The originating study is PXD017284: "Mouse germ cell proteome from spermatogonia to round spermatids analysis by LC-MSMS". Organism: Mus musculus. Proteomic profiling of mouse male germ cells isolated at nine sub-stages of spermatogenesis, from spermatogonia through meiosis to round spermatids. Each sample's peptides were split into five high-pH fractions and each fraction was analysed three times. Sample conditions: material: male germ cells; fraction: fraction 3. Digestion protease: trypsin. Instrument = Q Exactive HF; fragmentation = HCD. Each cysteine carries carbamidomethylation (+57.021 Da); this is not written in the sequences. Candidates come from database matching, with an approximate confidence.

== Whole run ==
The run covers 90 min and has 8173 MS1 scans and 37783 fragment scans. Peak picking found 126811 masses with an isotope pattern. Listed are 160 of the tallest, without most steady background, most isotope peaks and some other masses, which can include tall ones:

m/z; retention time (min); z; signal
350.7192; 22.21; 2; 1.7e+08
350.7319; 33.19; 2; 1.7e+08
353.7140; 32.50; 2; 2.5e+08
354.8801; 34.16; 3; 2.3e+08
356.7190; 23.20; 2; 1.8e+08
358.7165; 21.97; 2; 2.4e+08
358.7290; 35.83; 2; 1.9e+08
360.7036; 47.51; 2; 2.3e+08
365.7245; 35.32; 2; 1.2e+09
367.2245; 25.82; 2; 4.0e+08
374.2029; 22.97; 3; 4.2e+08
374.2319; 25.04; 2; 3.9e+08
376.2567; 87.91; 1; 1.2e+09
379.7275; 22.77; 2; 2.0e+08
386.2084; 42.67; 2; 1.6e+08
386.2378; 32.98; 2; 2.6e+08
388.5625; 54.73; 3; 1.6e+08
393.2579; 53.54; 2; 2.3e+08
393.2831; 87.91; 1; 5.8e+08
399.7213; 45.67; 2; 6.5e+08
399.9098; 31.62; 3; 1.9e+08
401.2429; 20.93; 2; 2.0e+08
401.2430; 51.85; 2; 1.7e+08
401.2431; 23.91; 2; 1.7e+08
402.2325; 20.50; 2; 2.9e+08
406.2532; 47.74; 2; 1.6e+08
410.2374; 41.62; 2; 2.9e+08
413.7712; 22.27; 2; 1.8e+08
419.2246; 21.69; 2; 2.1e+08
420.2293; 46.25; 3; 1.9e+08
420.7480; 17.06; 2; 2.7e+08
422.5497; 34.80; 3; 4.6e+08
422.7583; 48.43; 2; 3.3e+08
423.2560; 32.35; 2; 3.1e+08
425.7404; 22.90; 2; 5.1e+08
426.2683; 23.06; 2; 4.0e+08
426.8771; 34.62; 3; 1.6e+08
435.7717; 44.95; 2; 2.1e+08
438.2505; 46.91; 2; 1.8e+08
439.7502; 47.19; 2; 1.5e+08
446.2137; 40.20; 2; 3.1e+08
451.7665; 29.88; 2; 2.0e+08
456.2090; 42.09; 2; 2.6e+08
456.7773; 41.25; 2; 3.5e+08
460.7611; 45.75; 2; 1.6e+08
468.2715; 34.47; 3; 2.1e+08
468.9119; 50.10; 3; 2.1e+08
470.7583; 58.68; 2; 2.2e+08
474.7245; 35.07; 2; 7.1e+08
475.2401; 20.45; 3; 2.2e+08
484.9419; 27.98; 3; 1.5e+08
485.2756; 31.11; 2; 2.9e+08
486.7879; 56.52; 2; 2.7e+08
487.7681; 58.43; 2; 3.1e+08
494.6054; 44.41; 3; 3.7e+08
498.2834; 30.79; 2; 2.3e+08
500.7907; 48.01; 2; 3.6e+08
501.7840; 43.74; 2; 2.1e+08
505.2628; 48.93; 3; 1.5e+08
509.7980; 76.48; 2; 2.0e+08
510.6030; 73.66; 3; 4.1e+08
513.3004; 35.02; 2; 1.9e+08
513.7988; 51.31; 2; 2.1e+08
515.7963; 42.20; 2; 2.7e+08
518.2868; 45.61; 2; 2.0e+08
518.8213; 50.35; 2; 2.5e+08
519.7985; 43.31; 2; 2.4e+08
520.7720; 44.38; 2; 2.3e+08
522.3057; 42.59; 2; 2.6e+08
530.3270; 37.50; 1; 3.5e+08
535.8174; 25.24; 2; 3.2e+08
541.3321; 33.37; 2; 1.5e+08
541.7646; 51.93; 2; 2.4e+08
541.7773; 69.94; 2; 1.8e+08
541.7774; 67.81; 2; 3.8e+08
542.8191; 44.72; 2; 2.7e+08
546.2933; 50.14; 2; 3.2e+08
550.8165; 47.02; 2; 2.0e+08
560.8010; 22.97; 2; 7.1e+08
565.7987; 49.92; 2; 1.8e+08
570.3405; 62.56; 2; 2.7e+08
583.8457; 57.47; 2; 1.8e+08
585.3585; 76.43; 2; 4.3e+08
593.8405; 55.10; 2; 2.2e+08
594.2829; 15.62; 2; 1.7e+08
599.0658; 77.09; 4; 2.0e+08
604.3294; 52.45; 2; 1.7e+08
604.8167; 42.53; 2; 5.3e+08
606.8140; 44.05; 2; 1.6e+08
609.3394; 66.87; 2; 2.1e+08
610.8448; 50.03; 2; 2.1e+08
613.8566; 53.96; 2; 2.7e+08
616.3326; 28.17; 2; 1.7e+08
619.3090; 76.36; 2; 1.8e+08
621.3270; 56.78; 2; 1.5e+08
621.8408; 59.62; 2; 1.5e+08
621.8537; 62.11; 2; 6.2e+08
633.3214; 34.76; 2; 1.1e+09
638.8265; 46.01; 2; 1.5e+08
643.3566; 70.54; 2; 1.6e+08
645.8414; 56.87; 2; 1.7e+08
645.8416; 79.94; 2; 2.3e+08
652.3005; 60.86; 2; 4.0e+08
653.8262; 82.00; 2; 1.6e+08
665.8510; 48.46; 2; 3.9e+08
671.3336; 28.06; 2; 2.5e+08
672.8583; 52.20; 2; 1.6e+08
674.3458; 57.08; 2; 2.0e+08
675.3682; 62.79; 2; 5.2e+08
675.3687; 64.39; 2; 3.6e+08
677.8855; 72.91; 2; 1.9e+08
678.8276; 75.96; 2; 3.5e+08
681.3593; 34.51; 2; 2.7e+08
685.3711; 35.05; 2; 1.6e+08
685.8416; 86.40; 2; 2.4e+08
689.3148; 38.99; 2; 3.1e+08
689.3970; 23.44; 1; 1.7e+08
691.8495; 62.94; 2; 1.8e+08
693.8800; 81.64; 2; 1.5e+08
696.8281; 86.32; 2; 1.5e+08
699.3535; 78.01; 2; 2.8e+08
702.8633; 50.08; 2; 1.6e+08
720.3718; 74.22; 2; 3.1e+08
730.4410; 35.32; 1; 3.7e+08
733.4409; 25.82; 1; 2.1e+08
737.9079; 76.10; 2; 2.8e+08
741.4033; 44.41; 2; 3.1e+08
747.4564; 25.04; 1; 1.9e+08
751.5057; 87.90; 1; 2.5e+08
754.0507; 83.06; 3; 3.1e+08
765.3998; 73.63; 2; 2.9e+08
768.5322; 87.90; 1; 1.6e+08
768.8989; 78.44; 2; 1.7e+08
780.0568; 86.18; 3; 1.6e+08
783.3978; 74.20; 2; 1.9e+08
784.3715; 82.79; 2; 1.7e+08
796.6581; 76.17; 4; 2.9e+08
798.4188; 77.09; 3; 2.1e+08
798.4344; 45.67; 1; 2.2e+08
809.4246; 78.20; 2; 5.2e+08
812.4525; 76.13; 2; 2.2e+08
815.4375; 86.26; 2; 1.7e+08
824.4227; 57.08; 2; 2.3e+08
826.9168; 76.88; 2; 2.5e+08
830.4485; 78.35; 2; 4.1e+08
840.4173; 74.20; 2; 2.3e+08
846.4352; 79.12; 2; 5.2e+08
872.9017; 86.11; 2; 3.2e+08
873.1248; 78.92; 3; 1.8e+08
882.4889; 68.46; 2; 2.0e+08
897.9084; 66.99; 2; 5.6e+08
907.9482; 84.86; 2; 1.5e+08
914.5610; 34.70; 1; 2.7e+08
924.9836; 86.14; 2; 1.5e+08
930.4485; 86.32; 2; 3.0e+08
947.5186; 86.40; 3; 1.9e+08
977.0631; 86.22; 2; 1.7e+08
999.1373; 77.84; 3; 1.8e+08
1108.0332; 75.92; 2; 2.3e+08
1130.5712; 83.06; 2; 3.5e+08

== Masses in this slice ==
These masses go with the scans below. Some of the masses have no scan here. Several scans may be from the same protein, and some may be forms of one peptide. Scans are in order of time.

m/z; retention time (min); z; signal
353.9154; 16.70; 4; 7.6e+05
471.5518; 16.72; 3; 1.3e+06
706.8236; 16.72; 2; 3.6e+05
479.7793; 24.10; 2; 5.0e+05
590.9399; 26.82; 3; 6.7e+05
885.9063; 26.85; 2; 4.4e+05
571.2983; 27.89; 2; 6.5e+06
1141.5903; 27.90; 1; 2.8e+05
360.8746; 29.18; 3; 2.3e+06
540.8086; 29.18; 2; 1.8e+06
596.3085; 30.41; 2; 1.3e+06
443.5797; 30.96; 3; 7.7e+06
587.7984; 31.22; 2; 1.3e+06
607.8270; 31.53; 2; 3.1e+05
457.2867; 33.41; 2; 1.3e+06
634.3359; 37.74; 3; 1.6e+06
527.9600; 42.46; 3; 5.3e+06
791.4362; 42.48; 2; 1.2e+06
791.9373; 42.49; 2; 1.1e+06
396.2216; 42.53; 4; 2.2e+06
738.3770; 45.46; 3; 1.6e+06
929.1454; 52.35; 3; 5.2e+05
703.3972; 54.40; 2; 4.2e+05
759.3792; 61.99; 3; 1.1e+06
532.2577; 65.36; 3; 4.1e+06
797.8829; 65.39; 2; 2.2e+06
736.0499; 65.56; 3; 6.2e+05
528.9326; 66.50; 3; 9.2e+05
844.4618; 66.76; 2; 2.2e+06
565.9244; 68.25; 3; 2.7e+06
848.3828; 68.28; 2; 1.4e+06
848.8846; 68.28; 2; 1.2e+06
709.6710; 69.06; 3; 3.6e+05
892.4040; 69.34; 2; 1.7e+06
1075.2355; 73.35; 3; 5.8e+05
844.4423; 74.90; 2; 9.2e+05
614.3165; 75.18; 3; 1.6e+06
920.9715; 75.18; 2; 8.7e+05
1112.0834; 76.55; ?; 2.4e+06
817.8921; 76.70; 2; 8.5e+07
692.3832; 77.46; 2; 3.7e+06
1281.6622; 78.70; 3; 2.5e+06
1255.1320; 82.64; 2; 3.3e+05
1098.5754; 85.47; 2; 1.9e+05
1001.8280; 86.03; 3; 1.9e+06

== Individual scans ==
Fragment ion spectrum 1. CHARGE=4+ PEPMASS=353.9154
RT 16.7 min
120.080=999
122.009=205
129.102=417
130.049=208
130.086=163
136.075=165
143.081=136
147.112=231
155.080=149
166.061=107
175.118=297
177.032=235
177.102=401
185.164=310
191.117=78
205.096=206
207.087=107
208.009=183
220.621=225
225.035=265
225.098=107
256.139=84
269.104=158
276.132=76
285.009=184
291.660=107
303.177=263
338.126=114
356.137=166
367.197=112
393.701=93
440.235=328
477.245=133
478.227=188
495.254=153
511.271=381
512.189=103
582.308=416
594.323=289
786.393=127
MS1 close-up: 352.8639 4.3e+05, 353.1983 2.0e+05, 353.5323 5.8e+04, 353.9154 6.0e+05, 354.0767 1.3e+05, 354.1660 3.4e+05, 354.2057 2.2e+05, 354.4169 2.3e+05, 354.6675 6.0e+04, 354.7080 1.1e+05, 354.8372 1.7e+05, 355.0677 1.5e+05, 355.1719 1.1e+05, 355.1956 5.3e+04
Peptide call: SMHSSPGFAAHQR
Confidence in the match: 0.99
Source protein: Protein NPAT (Npat, Q8BMA5)
Fragment ions: immonium F 120.080, AA internal 143.081, PG internal 155.080, y1 175.118, GF-CO internal 177.102, GF internal 205.096, HS-H2O internal 207.087, y3²⁺ 220.621, HS internal 225.098, y4²⁺ 256.139, MH internal 269.104, GFA internal 276.132, y5²⁺ 291.660, y2 303.177, b3-H2O 338.126, b3 356.137, y7²⁺ 393.701, y3 440.235, y4 511.271, b5-H2O 512.189, y5 582.308, y7 786.393

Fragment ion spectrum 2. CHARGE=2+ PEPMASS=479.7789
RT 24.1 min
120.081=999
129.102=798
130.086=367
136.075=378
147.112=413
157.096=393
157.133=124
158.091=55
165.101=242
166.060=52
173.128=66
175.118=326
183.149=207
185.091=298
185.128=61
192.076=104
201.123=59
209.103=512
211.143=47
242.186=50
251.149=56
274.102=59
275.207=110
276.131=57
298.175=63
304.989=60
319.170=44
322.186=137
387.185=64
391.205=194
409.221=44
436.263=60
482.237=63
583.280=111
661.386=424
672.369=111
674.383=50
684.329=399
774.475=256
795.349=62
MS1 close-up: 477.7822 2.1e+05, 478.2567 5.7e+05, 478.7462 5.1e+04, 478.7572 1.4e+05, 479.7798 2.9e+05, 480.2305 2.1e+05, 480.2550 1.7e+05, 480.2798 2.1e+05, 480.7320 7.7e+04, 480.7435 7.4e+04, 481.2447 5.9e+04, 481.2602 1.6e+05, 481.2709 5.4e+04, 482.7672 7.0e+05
Peptide call: SPLSADLKK
Confidence in the match: 0.99
Source protein: Putative ATP-dependent RNA helicase TDRD12 (Tdrd12, Q9CWU0)
Fragment ions: y1-H2O 129.102, y1-NH3 130.086, y1 147.112, a2 157.096, b2 185.091, SAD internal 274.102, y2 275.207, b3 298.175, LSAD internal 387.185, y8²⁺ 436.263, y6 661.386, y7 774.475
Likely also present: FQTTYGSR [z=2] - y1 175.118, b2 276.131, y3 319.170, y4 482.237, y5 583.280, y6 684.329

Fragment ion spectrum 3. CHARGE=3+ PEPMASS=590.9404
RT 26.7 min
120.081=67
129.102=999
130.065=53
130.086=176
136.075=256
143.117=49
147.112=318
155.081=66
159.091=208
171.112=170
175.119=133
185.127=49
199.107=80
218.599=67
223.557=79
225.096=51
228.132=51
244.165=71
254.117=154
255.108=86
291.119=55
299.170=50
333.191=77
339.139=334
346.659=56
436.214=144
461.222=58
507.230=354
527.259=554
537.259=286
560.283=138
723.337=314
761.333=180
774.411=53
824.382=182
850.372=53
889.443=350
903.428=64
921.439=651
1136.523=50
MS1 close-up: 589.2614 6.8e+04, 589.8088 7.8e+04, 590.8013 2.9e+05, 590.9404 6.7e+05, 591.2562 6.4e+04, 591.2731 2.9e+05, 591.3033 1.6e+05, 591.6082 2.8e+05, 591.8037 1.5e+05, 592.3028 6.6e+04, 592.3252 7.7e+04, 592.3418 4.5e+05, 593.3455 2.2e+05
Peptide call: HSNPAQGSAPTWTSSSR
Confidence in the match: 0.99
Source protein: Aryl hydrocarbon receptor nuclear translocator (Arnt, P53762)
Fragment ions: immonium W 159.091, PT-CO internal 171.112, y1 175.119, PT internal 199.107, b4²⁺ 218.599, b2 225.096, b5²⁺ 254.117, b3 339.139, b7²⁺ 346.659, y4 436.214, y8²⁺ 461.222, b5 507.230, y5 537.259, y6 723.337, b8-H2O 761.333, y7 824.382, b9 850.372, y8-H2O 903.428, y8 921.439, y11 1136.523

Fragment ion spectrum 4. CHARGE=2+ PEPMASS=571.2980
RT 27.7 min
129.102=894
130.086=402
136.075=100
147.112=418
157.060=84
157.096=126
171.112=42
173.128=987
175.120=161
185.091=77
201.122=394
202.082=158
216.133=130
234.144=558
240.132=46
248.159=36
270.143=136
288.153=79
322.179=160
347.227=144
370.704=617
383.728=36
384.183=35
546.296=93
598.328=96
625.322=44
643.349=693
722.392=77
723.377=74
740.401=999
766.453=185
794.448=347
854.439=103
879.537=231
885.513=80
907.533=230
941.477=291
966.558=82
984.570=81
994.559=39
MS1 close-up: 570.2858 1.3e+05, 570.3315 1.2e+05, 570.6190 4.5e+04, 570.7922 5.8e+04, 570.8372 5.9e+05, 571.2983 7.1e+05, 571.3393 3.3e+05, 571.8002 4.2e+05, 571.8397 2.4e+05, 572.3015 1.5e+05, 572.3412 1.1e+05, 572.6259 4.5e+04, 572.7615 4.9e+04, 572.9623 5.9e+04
Peptide call: SISNPPGSNLR
Confidence in the match: 0.99
Source protein: Serine/threonine-protein kinase WNK1 (Wnk1, P83741)
Fragment ions: a2 173.128, y1 175.120, b2 201.122, SN internal 202.082, b3-H2O 270.143, b3 288.153, y6²⁺ 322.179, y7²⁺ 370.704, b4-H2O 384.183, y5 546.296, y6 643.349, y7-H2O 722.392, y7-NH3 723.377, y7 740.401, y8 854.439, y9 941.477
Likely also present: GVVGREPVLSK [z=2] - y1 147.112, b2 157.096, y2 234.144, y3 347.227, b6 598.328, b8 794.448, y8 885.513, b9 907.533, b10 994.559

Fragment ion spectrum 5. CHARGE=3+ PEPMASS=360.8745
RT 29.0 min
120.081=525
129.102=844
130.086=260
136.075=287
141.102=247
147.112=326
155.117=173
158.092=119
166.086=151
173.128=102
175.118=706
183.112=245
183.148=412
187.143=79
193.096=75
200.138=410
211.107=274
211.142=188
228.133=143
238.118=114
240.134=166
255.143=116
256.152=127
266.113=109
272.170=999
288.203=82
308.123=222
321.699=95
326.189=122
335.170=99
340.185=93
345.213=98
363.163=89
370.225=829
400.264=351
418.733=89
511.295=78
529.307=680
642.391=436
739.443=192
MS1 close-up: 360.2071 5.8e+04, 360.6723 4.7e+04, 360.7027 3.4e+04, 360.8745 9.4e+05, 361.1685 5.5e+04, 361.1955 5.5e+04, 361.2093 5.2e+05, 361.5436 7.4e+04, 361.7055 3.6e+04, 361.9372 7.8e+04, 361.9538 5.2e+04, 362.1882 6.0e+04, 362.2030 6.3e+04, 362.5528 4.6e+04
Peptide call: NLNPLEKPR
Confidence in the match: 0.99
Source protein: Putative ATP-dependent RNA helicase TDRD12 (Tdrd12, Q9CWU0)
Fragment ions: y1-NH3 158.092, y1 175.118, PL-CO internal 183.148, a2 200.138, b2-NH3 211.107, PL internal 211.142, b2 228.133, y2-NH3 255.143, y4-H2O²⁺ 256.152, y2 272.170, y5²⁺ 321.699, PLE internal 340.185, y6²⁺ 370.225, y3 400.264, y7-NH3²⁺ 418.733, y4-H2O 511.295, y4 529.307, y5 642.391, y6 739.443

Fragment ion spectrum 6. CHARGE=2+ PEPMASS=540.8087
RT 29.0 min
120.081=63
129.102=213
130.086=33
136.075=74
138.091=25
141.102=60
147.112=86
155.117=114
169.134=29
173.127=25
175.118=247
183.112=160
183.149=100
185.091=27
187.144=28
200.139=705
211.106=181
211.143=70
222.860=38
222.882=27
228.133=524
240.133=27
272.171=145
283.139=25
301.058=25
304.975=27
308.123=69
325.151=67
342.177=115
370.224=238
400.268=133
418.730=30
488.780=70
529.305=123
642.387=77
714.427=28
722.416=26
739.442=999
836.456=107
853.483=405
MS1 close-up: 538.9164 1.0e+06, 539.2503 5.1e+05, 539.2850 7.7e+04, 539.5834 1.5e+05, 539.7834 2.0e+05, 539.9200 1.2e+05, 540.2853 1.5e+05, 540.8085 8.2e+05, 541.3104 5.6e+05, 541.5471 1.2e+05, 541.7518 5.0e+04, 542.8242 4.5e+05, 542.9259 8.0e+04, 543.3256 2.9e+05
The same neutral mass as scan 5, in a different charge state and at about the same time. Recurring here: scan 5's b2, y1, y2, y3, y4, y5, y6 and y6²⁺.
Peptide call: NLNPLEKPR
Confidence in the match: 0.99
Source protein: Putative ATP-dependent RNA helicase TDRD12 (Tdrd12, Q9CWU0)
Fragment ions: y1 175.118, PL-CO internal 183.149, a2 200.139, b2-NH3 211.106, PL internal 211.143, b2 228.133, y2 272.171, b3-NH3 325.151, b3 342.177, y6²⁺ 370.224, y3 400.268, y7-NH3²⁺ 418.730, y4 529.305, y5 642.387, y6-NH3 722.416, y6 739.442, y7-NH3 836.456, y7 853.483

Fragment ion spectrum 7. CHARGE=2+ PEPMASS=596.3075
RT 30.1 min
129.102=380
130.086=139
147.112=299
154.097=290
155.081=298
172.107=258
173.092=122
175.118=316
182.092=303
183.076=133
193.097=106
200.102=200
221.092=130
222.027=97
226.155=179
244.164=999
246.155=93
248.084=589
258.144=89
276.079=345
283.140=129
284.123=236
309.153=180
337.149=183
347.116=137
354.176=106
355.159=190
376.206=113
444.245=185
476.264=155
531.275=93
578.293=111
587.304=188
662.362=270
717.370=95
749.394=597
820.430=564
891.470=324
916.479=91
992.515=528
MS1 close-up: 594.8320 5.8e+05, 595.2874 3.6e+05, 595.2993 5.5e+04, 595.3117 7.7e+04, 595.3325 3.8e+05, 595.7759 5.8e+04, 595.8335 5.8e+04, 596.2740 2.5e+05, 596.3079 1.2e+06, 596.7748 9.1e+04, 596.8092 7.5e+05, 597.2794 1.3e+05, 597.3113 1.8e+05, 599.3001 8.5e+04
Peptide call: QATAASSVMVAR
Confidence in the match: 0.99
Source protein: tRNA-dihydrouridine(20) synthase [NAD(P)+]-like (Dus2, Q9D7B1)
Fragment ions: AT-H2O internal 155.081, a2 172.107, AT internal 173.092, y1 175.118, b2-H2O 182.092, b2-NH3 183.076, b2 200.102, y2 246.155, b3-H2O 283.140, b3-NH3 284.123, b4-H2O 354.176, b4-NH3 355.159, y4 476.264, p-H2O²⁺ 587.304, y6 662.362, y7 749.394, y8 820.430, y9 891.470, y10 992.515

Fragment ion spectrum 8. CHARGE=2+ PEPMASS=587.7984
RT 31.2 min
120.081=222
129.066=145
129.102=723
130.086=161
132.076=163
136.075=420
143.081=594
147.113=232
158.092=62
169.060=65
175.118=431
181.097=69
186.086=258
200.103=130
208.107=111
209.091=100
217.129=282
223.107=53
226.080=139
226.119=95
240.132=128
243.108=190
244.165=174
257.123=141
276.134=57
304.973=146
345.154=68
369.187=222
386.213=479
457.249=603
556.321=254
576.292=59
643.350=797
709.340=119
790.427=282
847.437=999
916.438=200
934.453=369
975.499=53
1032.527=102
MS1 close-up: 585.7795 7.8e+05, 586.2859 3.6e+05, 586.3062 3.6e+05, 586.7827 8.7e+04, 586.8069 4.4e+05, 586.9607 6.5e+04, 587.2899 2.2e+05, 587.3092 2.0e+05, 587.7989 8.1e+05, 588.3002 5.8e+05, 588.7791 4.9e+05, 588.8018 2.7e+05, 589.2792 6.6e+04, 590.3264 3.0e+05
Peptide call: AAGQGFSVAPNR
Confidence in the match: 0.99
Source protein: Abnormal spindle-like microcephaly-associated protein homolog (Aspm, Q8CJ27)
Fragment ions: immonium F 120.081, AG internal 129.066, b2 143.081, y1-NH3 158.092, y1 175.118, GQ internal 186.086, b3 200.103, GQG internal 243.108, AGQ internal 257.123, y3-NH3 369.187, y3 386.213, y4 457.249, y5 556.321, y6 643.350, y7 790.427, y8 847.437, y9 975.499, y10 1032.527

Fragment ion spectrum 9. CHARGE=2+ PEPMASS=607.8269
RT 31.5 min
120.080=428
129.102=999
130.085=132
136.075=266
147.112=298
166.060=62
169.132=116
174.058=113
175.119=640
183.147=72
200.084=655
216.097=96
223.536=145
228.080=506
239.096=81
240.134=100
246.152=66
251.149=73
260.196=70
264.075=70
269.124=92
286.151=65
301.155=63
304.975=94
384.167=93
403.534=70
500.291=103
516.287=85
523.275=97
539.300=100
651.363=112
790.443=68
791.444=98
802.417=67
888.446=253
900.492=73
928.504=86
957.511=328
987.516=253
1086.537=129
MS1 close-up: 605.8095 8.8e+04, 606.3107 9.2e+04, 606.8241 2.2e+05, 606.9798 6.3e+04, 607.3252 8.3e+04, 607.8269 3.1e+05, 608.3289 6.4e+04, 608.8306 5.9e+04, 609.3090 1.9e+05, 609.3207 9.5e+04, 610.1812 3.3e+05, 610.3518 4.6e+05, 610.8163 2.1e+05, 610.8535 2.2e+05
Peptide call: KEGPVTSPPFR
Confidence in the match: 0.99
Source protein: Serine/threonine-protein kinase WNK1 (Wnk1, P83741)
Fragment ions: immonium F 120.080, y1 175.119, b2-H2O 240.134, y4 516.287, y8 900.492, y9 957.511, y10 1086.537

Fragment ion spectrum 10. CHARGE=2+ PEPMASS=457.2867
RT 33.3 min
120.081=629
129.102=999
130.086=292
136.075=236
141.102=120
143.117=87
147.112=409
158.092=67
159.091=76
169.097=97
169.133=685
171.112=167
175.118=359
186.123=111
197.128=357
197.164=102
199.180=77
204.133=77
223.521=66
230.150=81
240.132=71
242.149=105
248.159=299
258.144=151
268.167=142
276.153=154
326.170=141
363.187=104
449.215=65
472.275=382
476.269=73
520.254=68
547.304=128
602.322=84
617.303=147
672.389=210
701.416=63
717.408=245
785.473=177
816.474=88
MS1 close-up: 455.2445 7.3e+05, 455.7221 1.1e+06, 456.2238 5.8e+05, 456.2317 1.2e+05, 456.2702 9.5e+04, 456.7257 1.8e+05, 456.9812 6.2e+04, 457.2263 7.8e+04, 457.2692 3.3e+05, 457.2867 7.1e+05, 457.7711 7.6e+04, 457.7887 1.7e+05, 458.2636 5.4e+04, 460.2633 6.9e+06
Peptide call: KLSLPVEK
Confidence in the match: 0.99
Source protein: mRNA-decapping enzyme 1B (Dcp1b, Q3U564)
Fragment ions: y1-H2O 129.102, y1-NH3 130.086, y1 147.112, y2-H2O 258.144, y2 276.153, PVE internal 326.170, y4 472.275, y6 672.389, y7 785.473

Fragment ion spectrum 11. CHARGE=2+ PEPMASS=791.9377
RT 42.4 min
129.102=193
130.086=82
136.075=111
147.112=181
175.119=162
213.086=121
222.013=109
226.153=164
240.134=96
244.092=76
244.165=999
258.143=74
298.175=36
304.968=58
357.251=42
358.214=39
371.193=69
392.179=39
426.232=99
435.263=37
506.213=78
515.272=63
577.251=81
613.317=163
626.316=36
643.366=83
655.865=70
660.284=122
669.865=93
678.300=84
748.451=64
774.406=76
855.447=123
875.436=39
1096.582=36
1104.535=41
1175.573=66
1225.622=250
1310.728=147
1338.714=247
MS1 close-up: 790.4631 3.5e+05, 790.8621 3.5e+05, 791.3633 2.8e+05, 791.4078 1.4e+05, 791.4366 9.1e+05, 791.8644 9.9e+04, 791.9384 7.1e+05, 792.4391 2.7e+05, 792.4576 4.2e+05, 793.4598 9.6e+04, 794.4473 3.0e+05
Peptide call: RPNFKPDIQEIPK at M+1
Confidence in the match: 0.99
Source protein: Wings apart-like protein homolog (Wapl, Q65Z40)
Fragment ions: y1-H2O 129.102, y1-NH3 130.086, y1 147.112, PD internal 213.086, y2-H2O 226.153, y2 244.165, y3 357.251, IQE internal 371.193, b4 515.272, b10²⁺ 613.317, b5 643.366, y11-H2O²⁺ 655.865, b11²⁺ 669.865, b7 855.447, b9 1096.582, b10 1225.622, b11 1338.714

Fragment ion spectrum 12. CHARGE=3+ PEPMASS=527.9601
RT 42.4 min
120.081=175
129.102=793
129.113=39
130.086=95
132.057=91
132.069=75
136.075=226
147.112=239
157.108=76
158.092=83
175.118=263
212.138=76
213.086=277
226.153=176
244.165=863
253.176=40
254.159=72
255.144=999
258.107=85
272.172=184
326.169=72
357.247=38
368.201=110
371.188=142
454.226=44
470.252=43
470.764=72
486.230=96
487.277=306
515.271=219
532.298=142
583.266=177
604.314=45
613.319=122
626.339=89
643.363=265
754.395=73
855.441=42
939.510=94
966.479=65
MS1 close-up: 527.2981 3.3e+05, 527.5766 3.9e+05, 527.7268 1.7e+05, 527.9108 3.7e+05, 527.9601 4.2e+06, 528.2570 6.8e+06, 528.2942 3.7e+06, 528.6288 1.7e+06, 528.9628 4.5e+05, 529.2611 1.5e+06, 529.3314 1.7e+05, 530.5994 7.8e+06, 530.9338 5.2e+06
Peptide call: RPNFKPDIQEIPK
Confidence in the match: 0.99
Source protein: Wings apart-like protein homolog (Wapl, Q65Z40)
Fragment ions: immonium F 120.081, y1-H2O 129.102, a1 129.113, y1-NH3 130.086, y1 147.112, y2-H2O 226.153, y2 244.165, b2 254.159, PDI internal 326.169, y3 357.247, b3 368.201, IQE internal 371.188, PDIQ internal 454.226, y8²⁺ 470.252, a4 487.277, b4 515.271, PDIQE internal 583.266, b10-H2O²⁺ 604.314, b10²⁺ 613.319, b5-NH3 626.339, b5 643.363, b7 855.441, y8 939.510

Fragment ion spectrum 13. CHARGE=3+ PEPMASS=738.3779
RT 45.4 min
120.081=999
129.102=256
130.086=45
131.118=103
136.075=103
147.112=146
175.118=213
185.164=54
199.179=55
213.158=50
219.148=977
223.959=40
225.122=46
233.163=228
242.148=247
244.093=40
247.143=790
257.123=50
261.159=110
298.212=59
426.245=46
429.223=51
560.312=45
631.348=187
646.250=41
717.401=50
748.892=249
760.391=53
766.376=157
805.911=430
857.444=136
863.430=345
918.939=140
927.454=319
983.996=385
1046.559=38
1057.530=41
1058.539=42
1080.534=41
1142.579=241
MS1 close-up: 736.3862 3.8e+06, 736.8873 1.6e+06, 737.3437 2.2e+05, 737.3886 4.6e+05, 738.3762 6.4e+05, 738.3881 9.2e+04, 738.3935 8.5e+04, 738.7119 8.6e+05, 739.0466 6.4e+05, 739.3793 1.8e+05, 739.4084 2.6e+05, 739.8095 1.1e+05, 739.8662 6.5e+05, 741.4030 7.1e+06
Peptide call: VFLQDNPTRPTSPEAGNTLR
Confidence in the match: 0.99
Source protein: Anaphase-promoting complex subunit 2 (Anapc2, Q8BZQ7)
Fragment ions: immonium F 120.081, y1 175.118, a2 219.148, FL-CO internal 233.163, LQ internal 242.148, QD internal 244.093, b2 247.143, FL internal 261.159, y8²⁺ 429.223, y5 560.312, y6 631.348, y14²⁺ 748.892, y7 760.391, y15²⁺ 805.911, y8 857.444, y16²⁺ 863.430, y17-NH3²⁺ 918.939, y17²⁺ 927.454, y18²⁺ 983.996, y19²⁺ 1057.530, y11 1142.579

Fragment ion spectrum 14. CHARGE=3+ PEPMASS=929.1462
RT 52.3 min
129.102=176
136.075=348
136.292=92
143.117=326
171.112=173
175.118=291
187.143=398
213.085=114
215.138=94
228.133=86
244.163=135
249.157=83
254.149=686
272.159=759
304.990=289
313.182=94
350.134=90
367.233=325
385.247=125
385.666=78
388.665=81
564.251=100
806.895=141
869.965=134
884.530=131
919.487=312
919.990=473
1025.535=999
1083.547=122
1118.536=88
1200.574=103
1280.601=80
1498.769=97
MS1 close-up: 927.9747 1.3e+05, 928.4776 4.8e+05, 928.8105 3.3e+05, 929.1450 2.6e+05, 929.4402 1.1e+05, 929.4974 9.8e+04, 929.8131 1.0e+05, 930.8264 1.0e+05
Peptide call: GITIYADPDVPSVSGSSQRPNEKPLR at M+2
Confidence in the match: 0.90
Source protein: Putative ATP-dependent RNA helicase TDRD12 (Tdrd12, Q9CWU0)
Fragment ions: immonium Y 136.075, a2 143.117, b2 171.112, y1 175.118, IT-CO internal 187.143, DP internal 213.085, IT internal 215.138, a3 244.163, b3-H2O 254.149, b3 272.159, y5-NH3²⁺ 313.182, YAD internal 350.134, b4-H2O 367.233, b4 385.247, y16²⁺ 869.965, y17²⁺ 919.487, y17²⁺ iso1 919.990, y19²⁺ 1025.535

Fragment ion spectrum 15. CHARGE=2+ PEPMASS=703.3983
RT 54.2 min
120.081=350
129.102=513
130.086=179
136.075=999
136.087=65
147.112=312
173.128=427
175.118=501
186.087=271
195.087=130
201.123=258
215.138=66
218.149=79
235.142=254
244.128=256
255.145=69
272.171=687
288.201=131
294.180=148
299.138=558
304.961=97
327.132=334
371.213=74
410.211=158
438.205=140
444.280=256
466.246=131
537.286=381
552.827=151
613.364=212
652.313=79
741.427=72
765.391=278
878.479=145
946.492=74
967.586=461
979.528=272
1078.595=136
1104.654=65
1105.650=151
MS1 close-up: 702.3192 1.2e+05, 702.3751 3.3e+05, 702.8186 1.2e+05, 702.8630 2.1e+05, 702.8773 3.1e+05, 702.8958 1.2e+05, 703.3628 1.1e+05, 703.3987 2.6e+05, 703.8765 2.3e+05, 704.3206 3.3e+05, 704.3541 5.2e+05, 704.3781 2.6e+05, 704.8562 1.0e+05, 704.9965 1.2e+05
Peptide call: GSGVHGGLIILEPR at M+1
Confidence in the match: 0.75
Source protein: Liprin-beta-2 (Ppfibp2, O35711), if the peptide is right
Fragment ions: y1 175.118, SGV internal 244.128, y2-NH3 255.145, y2 272.171, a5 410.211, b5 438.205, y10²⁺ 552.827, y9 967.586, y10 1104.654, y10 iso1 1105.650

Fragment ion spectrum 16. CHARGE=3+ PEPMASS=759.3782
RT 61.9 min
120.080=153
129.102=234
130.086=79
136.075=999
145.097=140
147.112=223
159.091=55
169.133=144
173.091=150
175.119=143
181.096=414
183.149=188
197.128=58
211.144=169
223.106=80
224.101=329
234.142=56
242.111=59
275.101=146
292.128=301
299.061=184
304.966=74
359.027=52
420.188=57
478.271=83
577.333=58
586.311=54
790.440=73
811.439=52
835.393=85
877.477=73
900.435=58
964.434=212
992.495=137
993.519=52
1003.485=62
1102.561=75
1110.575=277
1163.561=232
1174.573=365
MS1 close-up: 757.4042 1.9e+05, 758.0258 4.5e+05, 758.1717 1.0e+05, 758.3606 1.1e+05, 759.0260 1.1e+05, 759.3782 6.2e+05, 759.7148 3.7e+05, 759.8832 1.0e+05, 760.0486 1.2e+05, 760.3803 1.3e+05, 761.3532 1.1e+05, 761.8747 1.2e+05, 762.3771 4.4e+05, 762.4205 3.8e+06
Peptide call: YQQVFSHIVPLEGQEM[Oxidation]QVK
Confidence in the match: 0.90
Source protein: Zinc finger CCHC domain-containing protein 8 (Zcchc8, Q9CYA6)
Fragment ions: immonium F 120.080, y1-H2O 129.102, y1-NH3 130.086, immonium Y 136.075, y1 147.112, VP-CO internal 169.133, PL-CO internal 183.149, VP internal 197.128, PL internal 211.144, b2-NH3 275.101, b2 292.128, b3 420.188, y7 835.393, y8-CH4SO 900.435, y8 964.434, b8 1003.485, b9 1102.561, y10-CH4SO 1110.575, y10 1174.573

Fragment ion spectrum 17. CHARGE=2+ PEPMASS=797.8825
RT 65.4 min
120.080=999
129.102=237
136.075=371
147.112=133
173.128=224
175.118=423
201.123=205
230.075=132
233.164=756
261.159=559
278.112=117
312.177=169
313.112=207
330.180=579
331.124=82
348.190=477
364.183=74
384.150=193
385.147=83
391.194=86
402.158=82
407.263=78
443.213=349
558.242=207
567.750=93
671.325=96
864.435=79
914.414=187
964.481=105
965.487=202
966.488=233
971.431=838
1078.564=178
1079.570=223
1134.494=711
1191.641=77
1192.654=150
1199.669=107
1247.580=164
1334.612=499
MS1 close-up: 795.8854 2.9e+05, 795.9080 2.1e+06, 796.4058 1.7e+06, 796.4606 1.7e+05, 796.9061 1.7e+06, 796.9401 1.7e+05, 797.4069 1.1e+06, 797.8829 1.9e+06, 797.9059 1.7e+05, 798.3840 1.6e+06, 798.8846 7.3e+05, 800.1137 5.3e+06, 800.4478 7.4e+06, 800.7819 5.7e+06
Peptide call: FLSLYGDQLDMHR
Confidence in the match: 0.99
Source protein: Isochorismatase domain-containing protein 1 (Isoc1, Q91V64)
Fragment ions: immonium F 120.080, immonium Y 136.075, LS-CO internal 173.128, y1 175.118, LS internal 201.123, a2 233.164, b2 261.159, y2 312.177, b3-H2O 330.180, b3 348.190, SLY internal 364.183, y6-H2O²⁺ 391.194, y3 443.213, y4 558.242, y9²⁺ 567.750, y5 671.325, y7 914.414, y8 971.431, y9 1134.494, y10 1247.580, y11 1334.612

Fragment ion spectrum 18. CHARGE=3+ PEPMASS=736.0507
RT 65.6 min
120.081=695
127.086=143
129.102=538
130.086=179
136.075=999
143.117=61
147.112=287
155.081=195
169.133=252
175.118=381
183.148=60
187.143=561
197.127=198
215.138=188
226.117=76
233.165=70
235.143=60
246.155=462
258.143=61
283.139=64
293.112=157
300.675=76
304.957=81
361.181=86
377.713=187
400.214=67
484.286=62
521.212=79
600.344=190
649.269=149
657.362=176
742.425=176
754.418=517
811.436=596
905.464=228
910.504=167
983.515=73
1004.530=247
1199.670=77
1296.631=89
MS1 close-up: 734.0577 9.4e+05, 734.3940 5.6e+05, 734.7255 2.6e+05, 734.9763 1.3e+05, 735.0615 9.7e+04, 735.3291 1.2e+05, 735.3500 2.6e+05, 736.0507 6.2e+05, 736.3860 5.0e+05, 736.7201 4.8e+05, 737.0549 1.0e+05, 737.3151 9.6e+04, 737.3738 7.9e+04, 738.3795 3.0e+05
Peptide call: KAGSLADVYVYEVGPGPGGITR
Confidence in the match: 0.90
Source protein: Dimethyladenosine transferase 1, mitochondrial (Tfb1m, Q8JZM0)
Fragment ions: b3-H2O²⁺ 120.081, GP-CO internal 127.086, immonium Y 136.075, GP internal 155.081, y1 175.118, IT-CO internal 187.143, IT-H2O internal 197.127, IT internal 215.138, GSL internal 258.143, YE internal 293.112, y6²⁺ 300.675, y8²⁺ 377.713, y6 600.344, y7 657.362, y8 754.418, y9 811.436, b9 905.464, y10 910.504, b10 1004.530, b12 1296.631

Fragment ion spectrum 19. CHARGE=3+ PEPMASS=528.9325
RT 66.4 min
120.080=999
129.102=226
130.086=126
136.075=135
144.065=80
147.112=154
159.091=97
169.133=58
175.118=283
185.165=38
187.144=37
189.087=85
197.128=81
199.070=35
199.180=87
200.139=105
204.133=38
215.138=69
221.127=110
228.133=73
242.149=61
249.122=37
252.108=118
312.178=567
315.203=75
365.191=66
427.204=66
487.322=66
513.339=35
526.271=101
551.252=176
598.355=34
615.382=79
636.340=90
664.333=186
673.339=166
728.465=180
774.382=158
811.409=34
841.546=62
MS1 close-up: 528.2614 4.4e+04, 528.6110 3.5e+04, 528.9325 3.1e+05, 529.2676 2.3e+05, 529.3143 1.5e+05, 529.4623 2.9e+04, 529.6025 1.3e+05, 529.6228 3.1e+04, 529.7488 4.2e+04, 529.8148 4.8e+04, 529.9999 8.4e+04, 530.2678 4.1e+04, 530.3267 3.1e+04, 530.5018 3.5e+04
Peptide call: HNIEGIFTFVDHR
Confidence in the match: 0.99
Source protein: Aryl hydrocarbon receptor nuclear translocator (Arnt, P53762)
Fragment ions: immonium F 120.080, y1 175.118, NI-CO internal 200.139, FT-CO internal 221.127, NI internal 228.133, FT internal 249.122, b2 252.108, y2 312.178, b3 365.191, y3 427.204, y4 526.271, b5 551.252, a6 636.340, b6 664.333, y5 673.339, y6 774.382, b7 811.409
Likely also present: DTILQLNLK [z=2] - y1 147.112, y4 487.322, y5 615.382, y6 728.465, y7 841.546

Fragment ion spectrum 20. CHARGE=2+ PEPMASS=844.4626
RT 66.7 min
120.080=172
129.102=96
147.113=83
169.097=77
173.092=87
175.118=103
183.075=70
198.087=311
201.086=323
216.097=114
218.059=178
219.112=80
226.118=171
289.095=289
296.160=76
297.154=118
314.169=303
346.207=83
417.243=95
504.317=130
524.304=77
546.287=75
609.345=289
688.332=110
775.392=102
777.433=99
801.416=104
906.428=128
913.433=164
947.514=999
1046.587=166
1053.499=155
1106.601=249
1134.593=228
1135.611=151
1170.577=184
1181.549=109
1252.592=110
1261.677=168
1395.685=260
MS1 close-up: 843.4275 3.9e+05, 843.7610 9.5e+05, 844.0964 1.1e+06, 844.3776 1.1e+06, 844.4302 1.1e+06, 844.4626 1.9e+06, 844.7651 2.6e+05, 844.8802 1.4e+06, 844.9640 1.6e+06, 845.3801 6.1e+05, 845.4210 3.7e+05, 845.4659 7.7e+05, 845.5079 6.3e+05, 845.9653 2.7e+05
Peptide call: EALLSQVPGPTATYIK
Confidence in the match: 0.90
Source protein: Liprin-beta-2 (Ppfibp2, O35711)
Fragment ions: y1-H2O 129.102, y1 147.113, a2 173.092, b2-H2O 183.075, b2 201.086, b3-H2O 296.160, b3 314.169, y4 524.304, y9 947.514, y10 1046.587, y12 1261.677
Likely also present: GCAFAQFMTQEAAQK [z=2] - b2 218.059, b3 289.095, y3 346.207, y4 417.243, y5 546.287, y7 775.392, y8 906.428, y9 1053.499, y10 1181.549, y11 1252.592

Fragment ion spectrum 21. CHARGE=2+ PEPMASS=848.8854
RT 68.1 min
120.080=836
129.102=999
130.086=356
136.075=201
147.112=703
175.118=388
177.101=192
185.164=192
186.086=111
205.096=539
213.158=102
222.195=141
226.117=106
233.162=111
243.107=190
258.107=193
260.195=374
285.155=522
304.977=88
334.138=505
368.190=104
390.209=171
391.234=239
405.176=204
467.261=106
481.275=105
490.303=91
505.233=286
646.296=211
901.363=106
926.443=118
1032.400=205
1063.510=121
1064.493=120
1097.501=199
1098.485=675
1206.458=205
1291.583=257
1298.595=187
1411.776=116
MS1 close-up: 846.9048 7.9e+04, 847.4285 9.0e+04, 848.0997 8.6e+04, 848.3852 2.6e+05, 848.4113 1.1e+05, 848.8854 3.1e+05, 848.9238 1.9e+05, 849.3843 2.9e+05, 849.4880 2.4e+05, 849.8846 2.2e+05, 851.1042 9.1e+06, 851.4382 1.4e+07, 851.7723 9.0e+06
Peptide call: FGEAPMHFCEVMLK at M+1
Confidence in the match: 0.99
Source protein: Anaphase-promoting complex subunit 2 (Anapc2, Q8BZQ7)
Fragment ions: immonium F 120.080, y1-H2O 129.102, y1-NH3 130.086, y1 147.112, a2 177.101, b2 205.096, GEA internal 258.107, y2 260.195, b3 334.138, y3 391.234, b4 405.176, y4 490.303, y10²⁺ 646.296, y7 926.443, y8 1063.510, b10 1206.458, y10 1291.583

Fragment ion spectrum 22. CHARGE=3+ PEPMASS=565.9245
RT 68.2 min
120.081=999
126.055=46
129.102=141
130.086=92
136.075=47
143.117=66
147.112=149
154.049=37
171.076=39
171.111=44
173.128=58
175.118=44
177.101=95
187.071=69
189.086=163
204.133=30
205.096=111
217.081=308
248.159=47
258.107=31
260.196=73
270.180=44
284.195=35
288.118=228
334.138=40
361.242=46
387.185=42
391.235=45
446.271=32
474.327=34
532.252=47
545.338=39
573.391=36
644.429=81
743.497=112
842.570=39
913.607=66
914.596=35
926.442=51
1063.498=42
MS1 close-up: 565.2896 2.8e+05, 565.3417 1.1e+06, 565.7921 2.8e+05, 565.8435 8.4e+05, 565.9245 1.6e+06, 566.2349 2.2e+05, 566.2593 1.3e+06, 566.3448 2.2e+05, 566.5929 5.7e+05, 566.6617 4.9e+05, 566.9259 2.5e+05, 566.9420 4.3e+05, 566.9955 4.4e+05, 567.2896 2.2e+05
Peptide call: FGEAPMHFCEVMLK
Confidence in the match: 0.99
Source protein: Anaphase-promoting complex subunit 2 (Anapc2, Q8BZQ7)
Fragment ions: immonium F 120.081, y1-H2O 129.102, y1-NH3 130.086, y1 147.112, a2 177.101, GE internal 187.071, b2 205.096, GEA internal 258.107, y2 260.196, b3 334.138, y3 391.235, y8²⁺ 532.252, y7 926.442, y8 1063.498
Likely also present: SEAVVAVLLTK [z=2] - b2 217.081, y2 248.159, b3 288.118, y3 361.242, b4 387.185, y4 474.327, y5 573.391, y6 644.429, y7 743.497, y8 842.570, y9 913.607

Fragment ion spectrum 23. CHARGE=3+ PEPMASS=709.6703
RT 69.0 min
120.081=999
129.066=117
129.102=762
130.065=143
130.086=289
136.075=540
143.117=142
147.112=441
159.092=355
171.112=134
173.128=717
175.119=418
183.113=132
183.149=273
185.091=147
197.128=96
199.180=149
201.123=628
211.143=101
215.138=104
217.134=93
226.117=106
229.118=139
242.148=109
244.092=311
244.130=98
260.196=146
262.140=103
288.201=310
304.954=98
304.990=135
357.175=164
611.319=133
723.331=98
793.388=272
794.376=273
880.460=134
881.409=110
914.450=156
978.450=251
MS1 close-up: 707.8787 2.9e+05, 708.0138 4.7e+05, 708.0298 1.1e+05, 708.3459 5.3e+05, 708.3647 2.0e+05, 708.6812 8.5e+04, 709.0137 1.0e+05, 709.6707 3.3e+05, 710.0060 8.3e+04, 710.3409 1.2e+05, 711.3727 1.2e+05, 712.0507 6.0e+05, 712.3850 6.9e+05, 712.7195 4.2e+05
Peptide call: KDWYSILGADPSANM[Oxidation]SDLK
Confidence in the match: 0.90
Source protein: DnaJ homolog subfamily C member 24 (Dnajc24, Q91ZF0)
Fragment ions: y1-H2O 129.102, y1-NH3 130.086, immonium Y 136.075, y1 147.112, immonium W 159.092, b2-H2O 226.117, LGA internal 242.148, GAD internal 244.092, b2 244.130, y2 260.196, LGAD internal 357.175, y6 723.331, b6 793.388, y7 794.376, y8 881.409, y9-CH4SO 914.450, y9 978.450

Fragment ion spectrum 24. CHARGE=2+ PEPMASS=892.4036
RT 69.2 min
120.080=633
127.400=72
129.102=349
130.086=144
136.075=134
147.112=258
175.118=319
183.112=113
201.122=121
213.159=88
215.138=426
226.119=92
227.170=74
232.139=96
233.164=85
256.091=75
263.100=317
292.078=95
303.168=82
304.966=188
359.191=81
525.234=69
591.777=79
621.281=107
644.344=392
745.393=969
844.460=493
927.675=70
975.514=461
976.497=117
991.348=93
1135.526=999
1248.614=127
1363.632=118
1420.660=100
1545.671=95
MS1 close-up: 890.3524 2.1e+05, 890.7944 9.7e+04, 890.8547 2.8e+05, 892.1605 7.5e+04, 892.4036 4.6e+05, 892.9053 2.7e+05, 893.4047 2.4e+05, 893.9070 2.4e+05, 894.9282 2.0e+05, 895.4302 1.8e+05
Peptide call: unassigned

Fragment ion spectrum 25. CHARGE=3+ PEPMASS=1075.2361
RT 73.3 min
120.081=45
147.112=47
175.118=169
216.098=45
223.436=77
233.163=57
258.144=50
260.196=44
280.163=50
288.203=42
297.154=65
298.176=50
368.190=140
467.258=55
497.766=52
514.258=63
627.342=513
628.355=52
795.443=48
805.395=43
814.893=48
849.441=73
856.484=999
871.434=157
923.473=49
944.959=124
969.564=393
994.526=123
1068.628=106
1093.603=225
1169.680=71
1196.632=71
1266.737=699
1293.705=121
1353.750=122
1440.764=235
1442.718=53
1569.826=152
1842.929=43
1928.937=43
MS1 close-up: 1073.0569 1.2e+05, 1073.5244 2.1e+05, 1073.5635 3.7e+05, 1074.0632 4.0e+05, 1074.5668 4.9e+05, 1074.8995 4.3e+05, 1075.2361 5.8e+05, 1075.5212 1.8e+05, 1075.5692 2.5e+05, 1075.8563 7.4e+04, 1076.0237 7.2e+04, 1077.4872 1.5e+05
Peptide call: KEQGALPAQAVSLSGSQESSPTVLPTQELLR at M+2
Confidence in the match: 0.98
Source protein: mRNA-decapping enzyme 1B (Dcp1b, Q3U564)
Fragment ions: y1 175.118, SQ internal 216.098, b2 258.144, PTV-H2O internal 280.163, y2 288.203, PAQ internal 297.154, PTV internal 298.176, b3-H2O 368.190, PAQAV internal 467.258, b10²⁺ 497.766, b5 514.258, b6 627.342, b8 795.443, y15²⁺ 849.441, y7 856.484, b9 923.473, y8 969.564, b10 994.526, y9 1068.628, b11 1093.603, y10 1169.680, y11 1266.737, b13 1293.705, y12 1353.750, y14 1569.826

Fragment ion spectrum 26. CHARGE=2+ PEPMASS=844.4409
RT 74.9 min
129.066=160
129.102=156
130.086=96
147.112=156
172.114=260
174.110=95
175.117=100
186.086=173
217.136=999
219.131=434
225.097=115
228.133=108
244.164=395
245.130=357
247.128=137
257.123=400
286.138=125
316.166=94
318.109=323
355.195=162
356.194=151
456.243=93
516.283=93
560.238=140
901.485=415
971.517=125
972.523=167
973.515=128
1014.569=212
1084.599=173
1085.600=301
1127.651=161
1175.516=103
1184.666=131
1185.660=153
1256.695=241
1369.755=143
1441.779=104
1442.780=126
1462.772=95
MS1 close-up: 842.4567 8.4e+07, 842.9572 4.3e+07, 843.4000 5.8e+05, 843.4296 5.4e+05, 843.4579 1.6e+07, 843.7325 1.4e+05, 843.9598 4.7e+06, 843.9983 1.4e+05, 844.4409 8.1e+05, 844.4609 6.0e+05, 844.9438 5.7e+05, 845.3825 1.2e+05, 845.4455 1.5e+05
Peptide call: ADMIELLGPRPFAEK at M+1
Confidence in the match: 0.90
Source protein: Mitochondrial inner membrane m-AAA protease component AFG3L1 (Afg3l1, Q920A7)
Fragment ions: y1-H2O 129.102, y1-NH3 130.086, y1 147.112, PFA internal 316.166, b3 318.109, b5 560.238, y8 901.485, y9 1014.569, y10 1127.651, y11 1256.695

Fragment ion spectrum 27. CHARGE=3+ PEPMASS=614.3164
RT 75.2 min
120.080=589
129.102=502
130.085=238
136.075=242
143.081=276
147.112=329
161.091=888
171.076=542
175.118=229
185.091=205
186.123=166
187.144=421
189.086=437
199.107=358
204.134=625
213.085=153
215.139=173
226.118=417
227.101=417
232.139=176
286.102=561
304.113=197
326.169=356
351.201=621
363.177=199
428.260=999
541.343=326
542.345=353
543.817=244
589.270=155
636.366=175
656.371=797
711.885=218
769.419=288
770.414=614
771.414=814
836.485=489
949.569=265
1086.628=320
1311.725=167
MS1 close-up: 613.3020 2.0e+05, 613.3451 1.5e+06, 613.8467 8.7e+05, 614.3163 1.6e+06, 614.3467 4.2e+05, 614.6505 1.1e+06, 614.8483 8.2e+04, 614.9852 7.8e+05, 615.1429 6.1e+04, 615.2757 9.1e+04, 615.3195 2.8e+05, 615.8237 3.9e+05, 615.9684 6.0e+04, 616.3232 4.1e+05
Peptide call: TSDPEPQHLSLTALFGK
Confidence in the match: 0.99
Source protein: mRNA-decapping enzyme 1B (Dcp1b, Q3U564)
Fragment ions: immonium F 120.080, y1-H2O 129.102, y1-NH3 130.085, y1 147.112, a2 161.091, b2-H2O 171.076, DP-CO internal 185.091, y2-H2O 186.123, LT-CO internal 187.144, b2 189.086, PE-CO internal 199.107, y2 204.134, DP internal 213.085, LT internal 215.139, PQ internal 226.118, PE internal 227.101, b3-H2O 286.102, b3 304.113, y3 351.201, PQH internal 363.177, y10²⁺ 543.817, PEPQH internal 589.270, y6 636.366, y12²⁺ 656.371, y13-H2O²⁺ 711.885, y14²⁺ 769.419, y8 836.485, y9 949.569, y10 1086.628, y12 1311.725

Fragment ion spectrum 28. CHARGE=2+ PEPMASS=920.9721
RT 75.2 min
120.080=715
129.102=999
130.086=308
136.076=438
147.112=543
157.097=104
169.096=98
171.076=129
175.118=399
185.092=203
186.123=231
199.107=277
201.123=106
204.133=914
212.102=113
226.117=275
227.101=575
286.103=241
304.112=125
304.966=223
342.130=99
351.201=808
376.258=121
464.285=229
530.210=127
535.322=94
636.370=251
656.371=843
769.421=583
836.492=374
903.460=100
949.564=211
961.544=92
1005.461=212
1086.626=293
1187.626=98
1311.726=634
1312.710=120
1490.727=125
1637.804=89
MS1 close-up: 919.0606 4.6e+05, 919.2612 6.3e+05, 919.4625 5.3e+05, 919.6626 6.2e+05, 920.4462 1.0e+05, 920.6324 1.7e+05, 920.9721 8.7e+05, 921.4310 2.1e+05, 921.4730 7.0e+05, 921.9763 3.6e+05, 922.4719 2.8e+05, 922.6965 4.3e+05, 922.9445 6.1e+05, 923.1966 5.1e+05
Same neutral mass as scan 27, in a different charge state and at about the same time. Shared peaks include that scan's y3, y6, y8, y9, y10, y12, y12²⁺ and y14²⁺.
Peptide call: TSDPEPQHLSLTALFGK
Confidence in the match: 0.99
Source protein: mRNA-decapping enzyme 1B (Dcp1b, Q3U564)
Fragment ions: immonium F 120.080, y1-H2O 129.102, y1-NH3 130.086, y1 147.112, b2-H2O 171.076, y2-H2O 186.123, PE-CO internal 199.107, LS internal 201.123, y2 204.133, PQ internal 226.117, PE internal 227.101, b3-H2O 286.103, b3 304.112, DPE internal 342.130, y3 351.201, y4 464.285, b5 530.210, y5 535.322, y6 636.370, y12²⁺ 656.371, y14²⁺ 769.421, y8 836.492, y9 949.564, b9 1005.461, y10 1086.626, y12 1311.726, b14 1490.727, b15 1637.804

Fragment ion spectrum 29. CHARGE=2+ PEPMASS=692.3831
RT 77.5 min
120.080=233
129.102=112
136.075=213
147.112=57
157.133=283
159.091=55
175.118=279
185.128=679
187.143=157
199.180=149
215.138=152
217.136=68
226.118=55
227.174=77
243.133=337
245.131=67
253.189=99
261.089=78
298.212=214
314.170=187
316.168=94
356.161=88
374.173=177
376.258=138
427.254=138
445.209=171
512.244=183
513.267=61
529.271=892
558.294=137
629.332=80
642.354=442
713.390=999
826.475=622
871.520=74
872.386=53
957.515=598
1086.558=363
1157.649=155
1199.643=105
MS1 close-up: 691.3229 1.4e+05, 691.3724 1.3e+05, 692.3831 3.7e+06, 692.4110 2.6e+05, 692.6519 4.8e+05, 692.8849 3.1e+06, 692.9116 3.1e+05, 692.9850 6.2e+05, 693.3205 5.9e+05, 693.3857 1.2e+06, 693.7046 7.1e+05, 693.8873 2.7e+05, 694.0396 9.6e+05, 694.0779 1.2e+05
Peptide call: LALEMLALPQER
Confidence in the match: 0.99
Source protein: Liprin-beta-2 (Ppfibp2, O35711)
Fragment ions: a2 157.133, y1 175.118, b2 185.128, LE-CO internal 215.138, ML-CO internal 217.136, PQ internal 226.118, LE internal 243.133, ML internal 245.131, EM internal 261.089, b3 298.212, ALE internal 314.170, MLA internal 316.168, LEM-H2O internal 356.161, LEM internal 374.173, b4 427.254, ALEM internal 445.209, y4-NH3 512.244, y4 529.271, b5 558.294, y5 642.354, y6 713.390, y7 826.475, y8 957.515, y9 1086.558, y10 1199.643

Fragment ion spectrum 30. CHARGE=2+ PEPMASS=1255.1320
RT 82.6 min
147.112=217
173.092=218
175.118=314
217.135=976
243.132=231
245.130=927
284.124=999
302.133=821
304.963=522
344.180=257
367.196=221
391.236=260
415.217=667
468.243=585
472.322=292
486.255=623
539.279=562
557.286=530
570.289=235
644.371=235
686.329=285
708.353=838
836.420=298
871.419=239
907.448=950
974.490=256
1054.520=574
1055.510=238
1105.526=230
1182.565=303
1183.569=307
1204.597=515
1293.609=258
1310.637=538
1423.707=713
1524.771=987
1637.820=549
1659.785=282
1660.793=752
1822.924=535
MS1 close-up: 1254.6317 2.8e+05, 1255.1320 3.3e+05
Peptide call: ATELAAEGQLTLQQFAQSTEMLK at M+1
Confidence in the match: 0.99
Source protein: CXXC-type zinc finger protein 5 (Cxxc5, Q91WA4)
Fragment ions: y1 147.112, b2 173.092, ML-CO internal 217.135, EL internal 243.132, ML internal 245.130, b3-H2O 284.124, b3 302.133, TEL internal 344.180, y3 391.236, b4 415.217, b5-H2O 468.243, b5 486.255, b6-H2O 539.279, b6 557.286, b7 686.329, y6 708.353, y7 836.420, b9 871.419, y8 907.448, y9 1054.520, y10 1182.565, y10 iso1 1183.569, y11-NH3 1293.609, y11 1310.637, y12 1423.707, y13 1524.771, y14 1637.820, y16 1822.924

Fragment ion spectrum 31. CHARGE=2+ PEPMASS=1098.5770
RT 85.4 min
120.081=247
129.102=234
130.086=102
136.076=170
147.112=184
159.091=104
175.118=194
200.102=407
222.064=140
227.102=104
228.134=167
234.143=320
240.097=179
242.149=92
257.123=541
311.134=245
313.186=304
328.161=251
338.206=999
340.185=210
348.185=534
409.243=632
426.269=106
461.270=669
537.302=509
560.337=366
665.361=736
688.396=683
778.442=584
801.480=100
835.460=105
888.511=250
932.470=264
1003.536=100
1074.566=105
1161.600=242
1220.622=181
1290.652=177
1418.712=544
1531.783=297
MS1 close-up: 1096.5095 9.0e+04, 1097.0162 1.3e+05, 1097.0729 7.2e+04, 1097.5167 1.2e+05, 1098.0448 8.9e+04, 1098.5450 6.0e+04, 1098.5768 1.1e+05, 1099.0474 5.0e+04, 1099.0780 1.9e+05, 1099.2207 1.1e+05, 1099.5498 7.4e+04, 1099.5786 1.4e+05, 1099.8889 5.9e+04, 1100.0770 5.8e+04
Peptide call: [Gln->pyro-Glu]-QLLAQQLGAESADSIGAVLNSK
Confidence in the match: 0.99
Source protein: N(6)-adenosine-methyltransferase non-catalytic subunit METTL14 (Mettl14, Q3UIK4)
Fragment ions: y1-H2O 129.102, y1-NH3 130.086, y1 147.112, AQ internal 200.102, LN internal 228.134, y2 234.143, QL internal 242.149, QQ internal 257.123, LAQ internal 313.186, AQQ internal 328.161, b3 338.206, y3 348.185, b4 409.243, LLAQ internal 426.269, y4 461.270, b5 537.302, y5 560.337, b6 665.361, y7 688.396, b7 778.442, y8 801.480, b8 835.460, y9 888.511, y10 1003.536, y11 1074.566, y12 1161.600, y13 1290.652, y15 1418.712, y16 1531.783

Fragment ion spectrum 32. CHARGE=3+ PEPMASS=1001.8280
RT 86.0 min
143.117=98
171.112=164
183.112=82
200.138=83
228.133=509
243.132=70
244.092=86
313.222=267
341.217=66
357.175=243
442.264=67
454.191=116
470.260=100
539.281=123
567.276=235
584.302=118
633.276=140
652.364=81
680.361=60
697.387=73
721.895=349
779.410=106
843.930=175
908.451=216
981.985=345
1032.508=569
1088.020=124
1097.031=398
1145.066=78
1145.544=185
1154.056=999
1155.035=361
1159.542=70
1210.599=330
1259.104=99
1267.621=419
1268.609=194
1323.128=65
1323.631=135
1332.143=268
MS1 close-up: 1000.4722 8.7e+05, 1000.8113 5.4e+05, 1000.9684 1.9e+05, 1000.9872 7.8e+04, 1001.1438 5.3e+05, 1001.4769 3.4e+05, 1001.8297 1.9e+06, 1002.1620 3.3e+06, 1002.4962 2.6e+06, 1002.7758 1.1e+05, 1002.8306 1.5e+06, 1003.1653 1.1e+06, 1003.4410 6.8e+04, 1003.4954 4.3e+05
Peptide call: IGGLENLNETFEEDIIQSVLRPSNCR
Confidence in the match: 0.99
Source protein: Wings apart-like protein homolog (Wapl, Q65Z40)
Fragment ions: a2 143.117, b2 171.112, a3 200.138, b3 228.133, LE internal 243.132, EN internal 244.092, a4 313.222, b4 341.217, LEN internal 357.175, a5 442.264, b5 470.260, b6-NH3 567.276, b6 584.302, y5 633.276, b7-NH3 680.361, b7 697.387, y12²⁺ 721.895, y13²⁺ 779.410, y14²⁺ 843.930, y15²⁺ 908.451, y16²⁺ 981.985, y17²⁺ 1032.508, y18-H2O²⁺ 1088.020, y18²⁺ 1097.031, y19-NH3²⁺ 1145.544, y19²⁺ 1154.056, y20²⁺ 1210.599, y21-NH3²⁺ 1259.104, y21²⁺ 1267.621, y22-H2O²⁺ 1323.128, y22-NH3²⁺ 1323.631, y22²⁺ 1332.143

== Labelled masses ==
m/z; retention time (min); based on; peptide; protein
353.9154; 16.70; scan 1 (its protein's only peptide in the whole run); SMHSSPGFAAHQR; Npat (rests on one peptide)
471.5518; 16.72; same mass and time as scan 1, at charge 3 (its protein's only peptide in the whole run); SMHSSPGFAAHQR; Npat (rests on one peptide)
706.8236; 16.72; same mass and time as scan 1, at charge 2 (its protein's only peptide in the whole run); SMHSSPGFAAHQR; Npat (rests on one peptide)
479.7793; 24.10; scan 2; SPLSADLKK; Tdrd12
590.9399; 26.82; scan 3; HSNPAQGSAPTWTSSSR; Arnt
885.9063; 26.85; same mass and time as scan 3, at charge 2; HSNPAQGSAPTWTSSSR; Arnt
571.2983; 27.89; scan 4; SISNPPGSNLR; Wnk1
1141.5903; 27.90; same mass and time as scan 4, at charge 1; SISNPPGSNLR; Wnk1
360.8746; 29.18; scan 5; NLNPLEKPR; Tdrd12
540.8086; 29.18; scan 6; NLNPLEKPR; Tdrd12
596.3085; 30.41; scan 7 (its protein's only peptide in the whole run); QATAASSVMVAR; Dus2 (rests on one peptide)
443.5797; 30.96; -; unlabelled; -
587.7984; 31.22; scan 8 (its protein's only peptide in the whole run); AAGQGFSVAPNR; Aspm (rests on one peptide)
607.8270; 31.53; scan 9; KEGPVTSPPFR; Wnk1
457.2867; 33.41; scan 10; KLSLPVEK; Dcp1b
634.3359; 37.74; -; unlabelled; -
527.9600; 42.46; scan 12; RPNFKPDIQEIPK; Wapl
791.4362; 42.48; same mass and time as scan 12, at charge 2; RPNFKPDIQEIPK; Wapl
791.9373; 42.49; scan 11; RPNFKPDIQEIPK at M+1; Wapl
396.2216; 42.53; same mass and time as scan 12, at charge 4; RPNFKPDIQEIPK; Wapl
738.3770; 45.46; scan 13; VFLQDNPTRPTSPEAGNTLR; Anapc2
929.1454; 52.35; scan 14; GITIYADPDVPSVSGSSQRPNEKPLR at M+2; Tdrd12
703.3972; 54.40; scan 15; GSGVHGGLIILEPR at M+1 (uncertain); Ppfibp2, if the peptide is right
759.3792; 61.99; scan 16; YQQVFSHIVPLEGQEM[Oxidation]QVK; Zcchc8
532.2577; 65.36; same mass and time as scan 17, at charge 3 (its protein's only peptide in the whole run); FLSLYGDQLDMHR; Isoc1 (rests on one peptide)
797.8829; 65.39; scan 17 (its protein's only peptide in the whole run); FLSLYGDQLDMHR; Isoc1 (rests on one peptide)
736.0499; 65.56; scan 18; KAGSLADVYVYEVGPGPGGITR; Tfb1m
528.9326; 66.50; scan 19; HNIEGIFTFVDHR; Arnt
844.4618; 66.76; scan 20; EALLSQVPGPTATYIK; Ppfibp2
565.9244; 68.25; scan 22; FGEAPMHFCEVMLK; Anapc2
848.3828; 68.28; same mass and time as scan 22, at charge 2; FGEAPMHFCEVMLK; Anapc2
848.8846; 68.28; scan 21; FGEAPMHFCEVMLK at M+1; Anapc2
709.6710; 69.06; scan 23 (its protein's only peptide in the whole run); KDWYSILGADPSANM[Oxidation]SDLK; Dnajc24 (rests on one peptide)
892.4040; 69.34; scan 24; unlabelled; -
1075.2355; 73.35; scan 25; KEQGALPAQAVSLSGSQESSPTVLPTQELLR at M+2; Dcp1b
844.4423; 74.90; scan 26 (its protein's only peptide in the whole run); ADMIELLGPRPFAEK at M+1; Afg3l1 (rests on one peptide)
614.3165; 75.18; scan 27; TSDPEPQHLSLTALFGK; Dcp1b
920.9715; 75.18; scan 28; TSDPEPQHLSLTALFGK; Dcp1b
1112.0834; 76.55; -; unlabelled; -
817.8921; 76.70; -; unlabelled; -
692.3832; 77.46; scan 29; LALEMLALPQER; Ppfibp2
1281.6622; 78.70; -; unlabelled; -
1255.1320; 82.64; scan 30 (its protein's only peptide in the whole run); ATELAAEGQLTLQQFAQSTEMLK at M+1; Cxxc5 (rests on one peptide)
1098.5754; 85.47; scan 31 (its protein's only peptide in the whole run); [Gln->pyro-Glu]-QLLAQQLGAESADSIGAVLNSK; Mettl14 (rests on one peptide)
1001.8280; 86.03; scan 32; IGGLENLNETFEEDIIQSVLRPSNCR; Wapl

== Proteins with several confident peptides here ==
- Scans 2, 5, 6 and 14: 3 peptides of Putative ATP-dependent RNA helicase TDRD12 (Tdrd12, Q9CWU0). These scans cover residues 217-225, 302-327 and 390-398 of its 1215 residues.
- Scans 3 and 19: 2 peptides of Aryl hydrocarbon receptor nuclear translocator (Arnt, P53762). These scans cover residues 367-379 and 630-646 of its 791 residues.
- Scans 4 and 9: 2 peptides of Serine/threonine-protein kinase WNK1 (Wnk1, P83741). These scans cover residues 1967-1977 and 2365-2375 of its 2377 residues.
- Scans 10, 25, 27 and 28: 3 peptides of mRNA-decapping enzyme 1B (Dcp1b, Q3U564). These scans cover residues 216-232, 280-287 and 412-442 of its 578 residues.
- Scans 11, 12 and 32: 2 peptides of Wings apart-like protein homolog (Wapl, Q65Z40). These scans cover residues 48-60 and 277-302 of its 1200 residues.
- Scans 13, 21 and 22: 2 peptides of Anaphase-promoting complex subunit 2 (Anapc2, Q8BZQ7). These scans cover residues 318-337 and 564-577 of its 837 residues.
- Scans 20 and 29: 2 peptides of Liprin-beta-2 (Ppfibp2, O35711). These scans cover residues 59-86 of its 882 residues. Scan 15 may belong here too.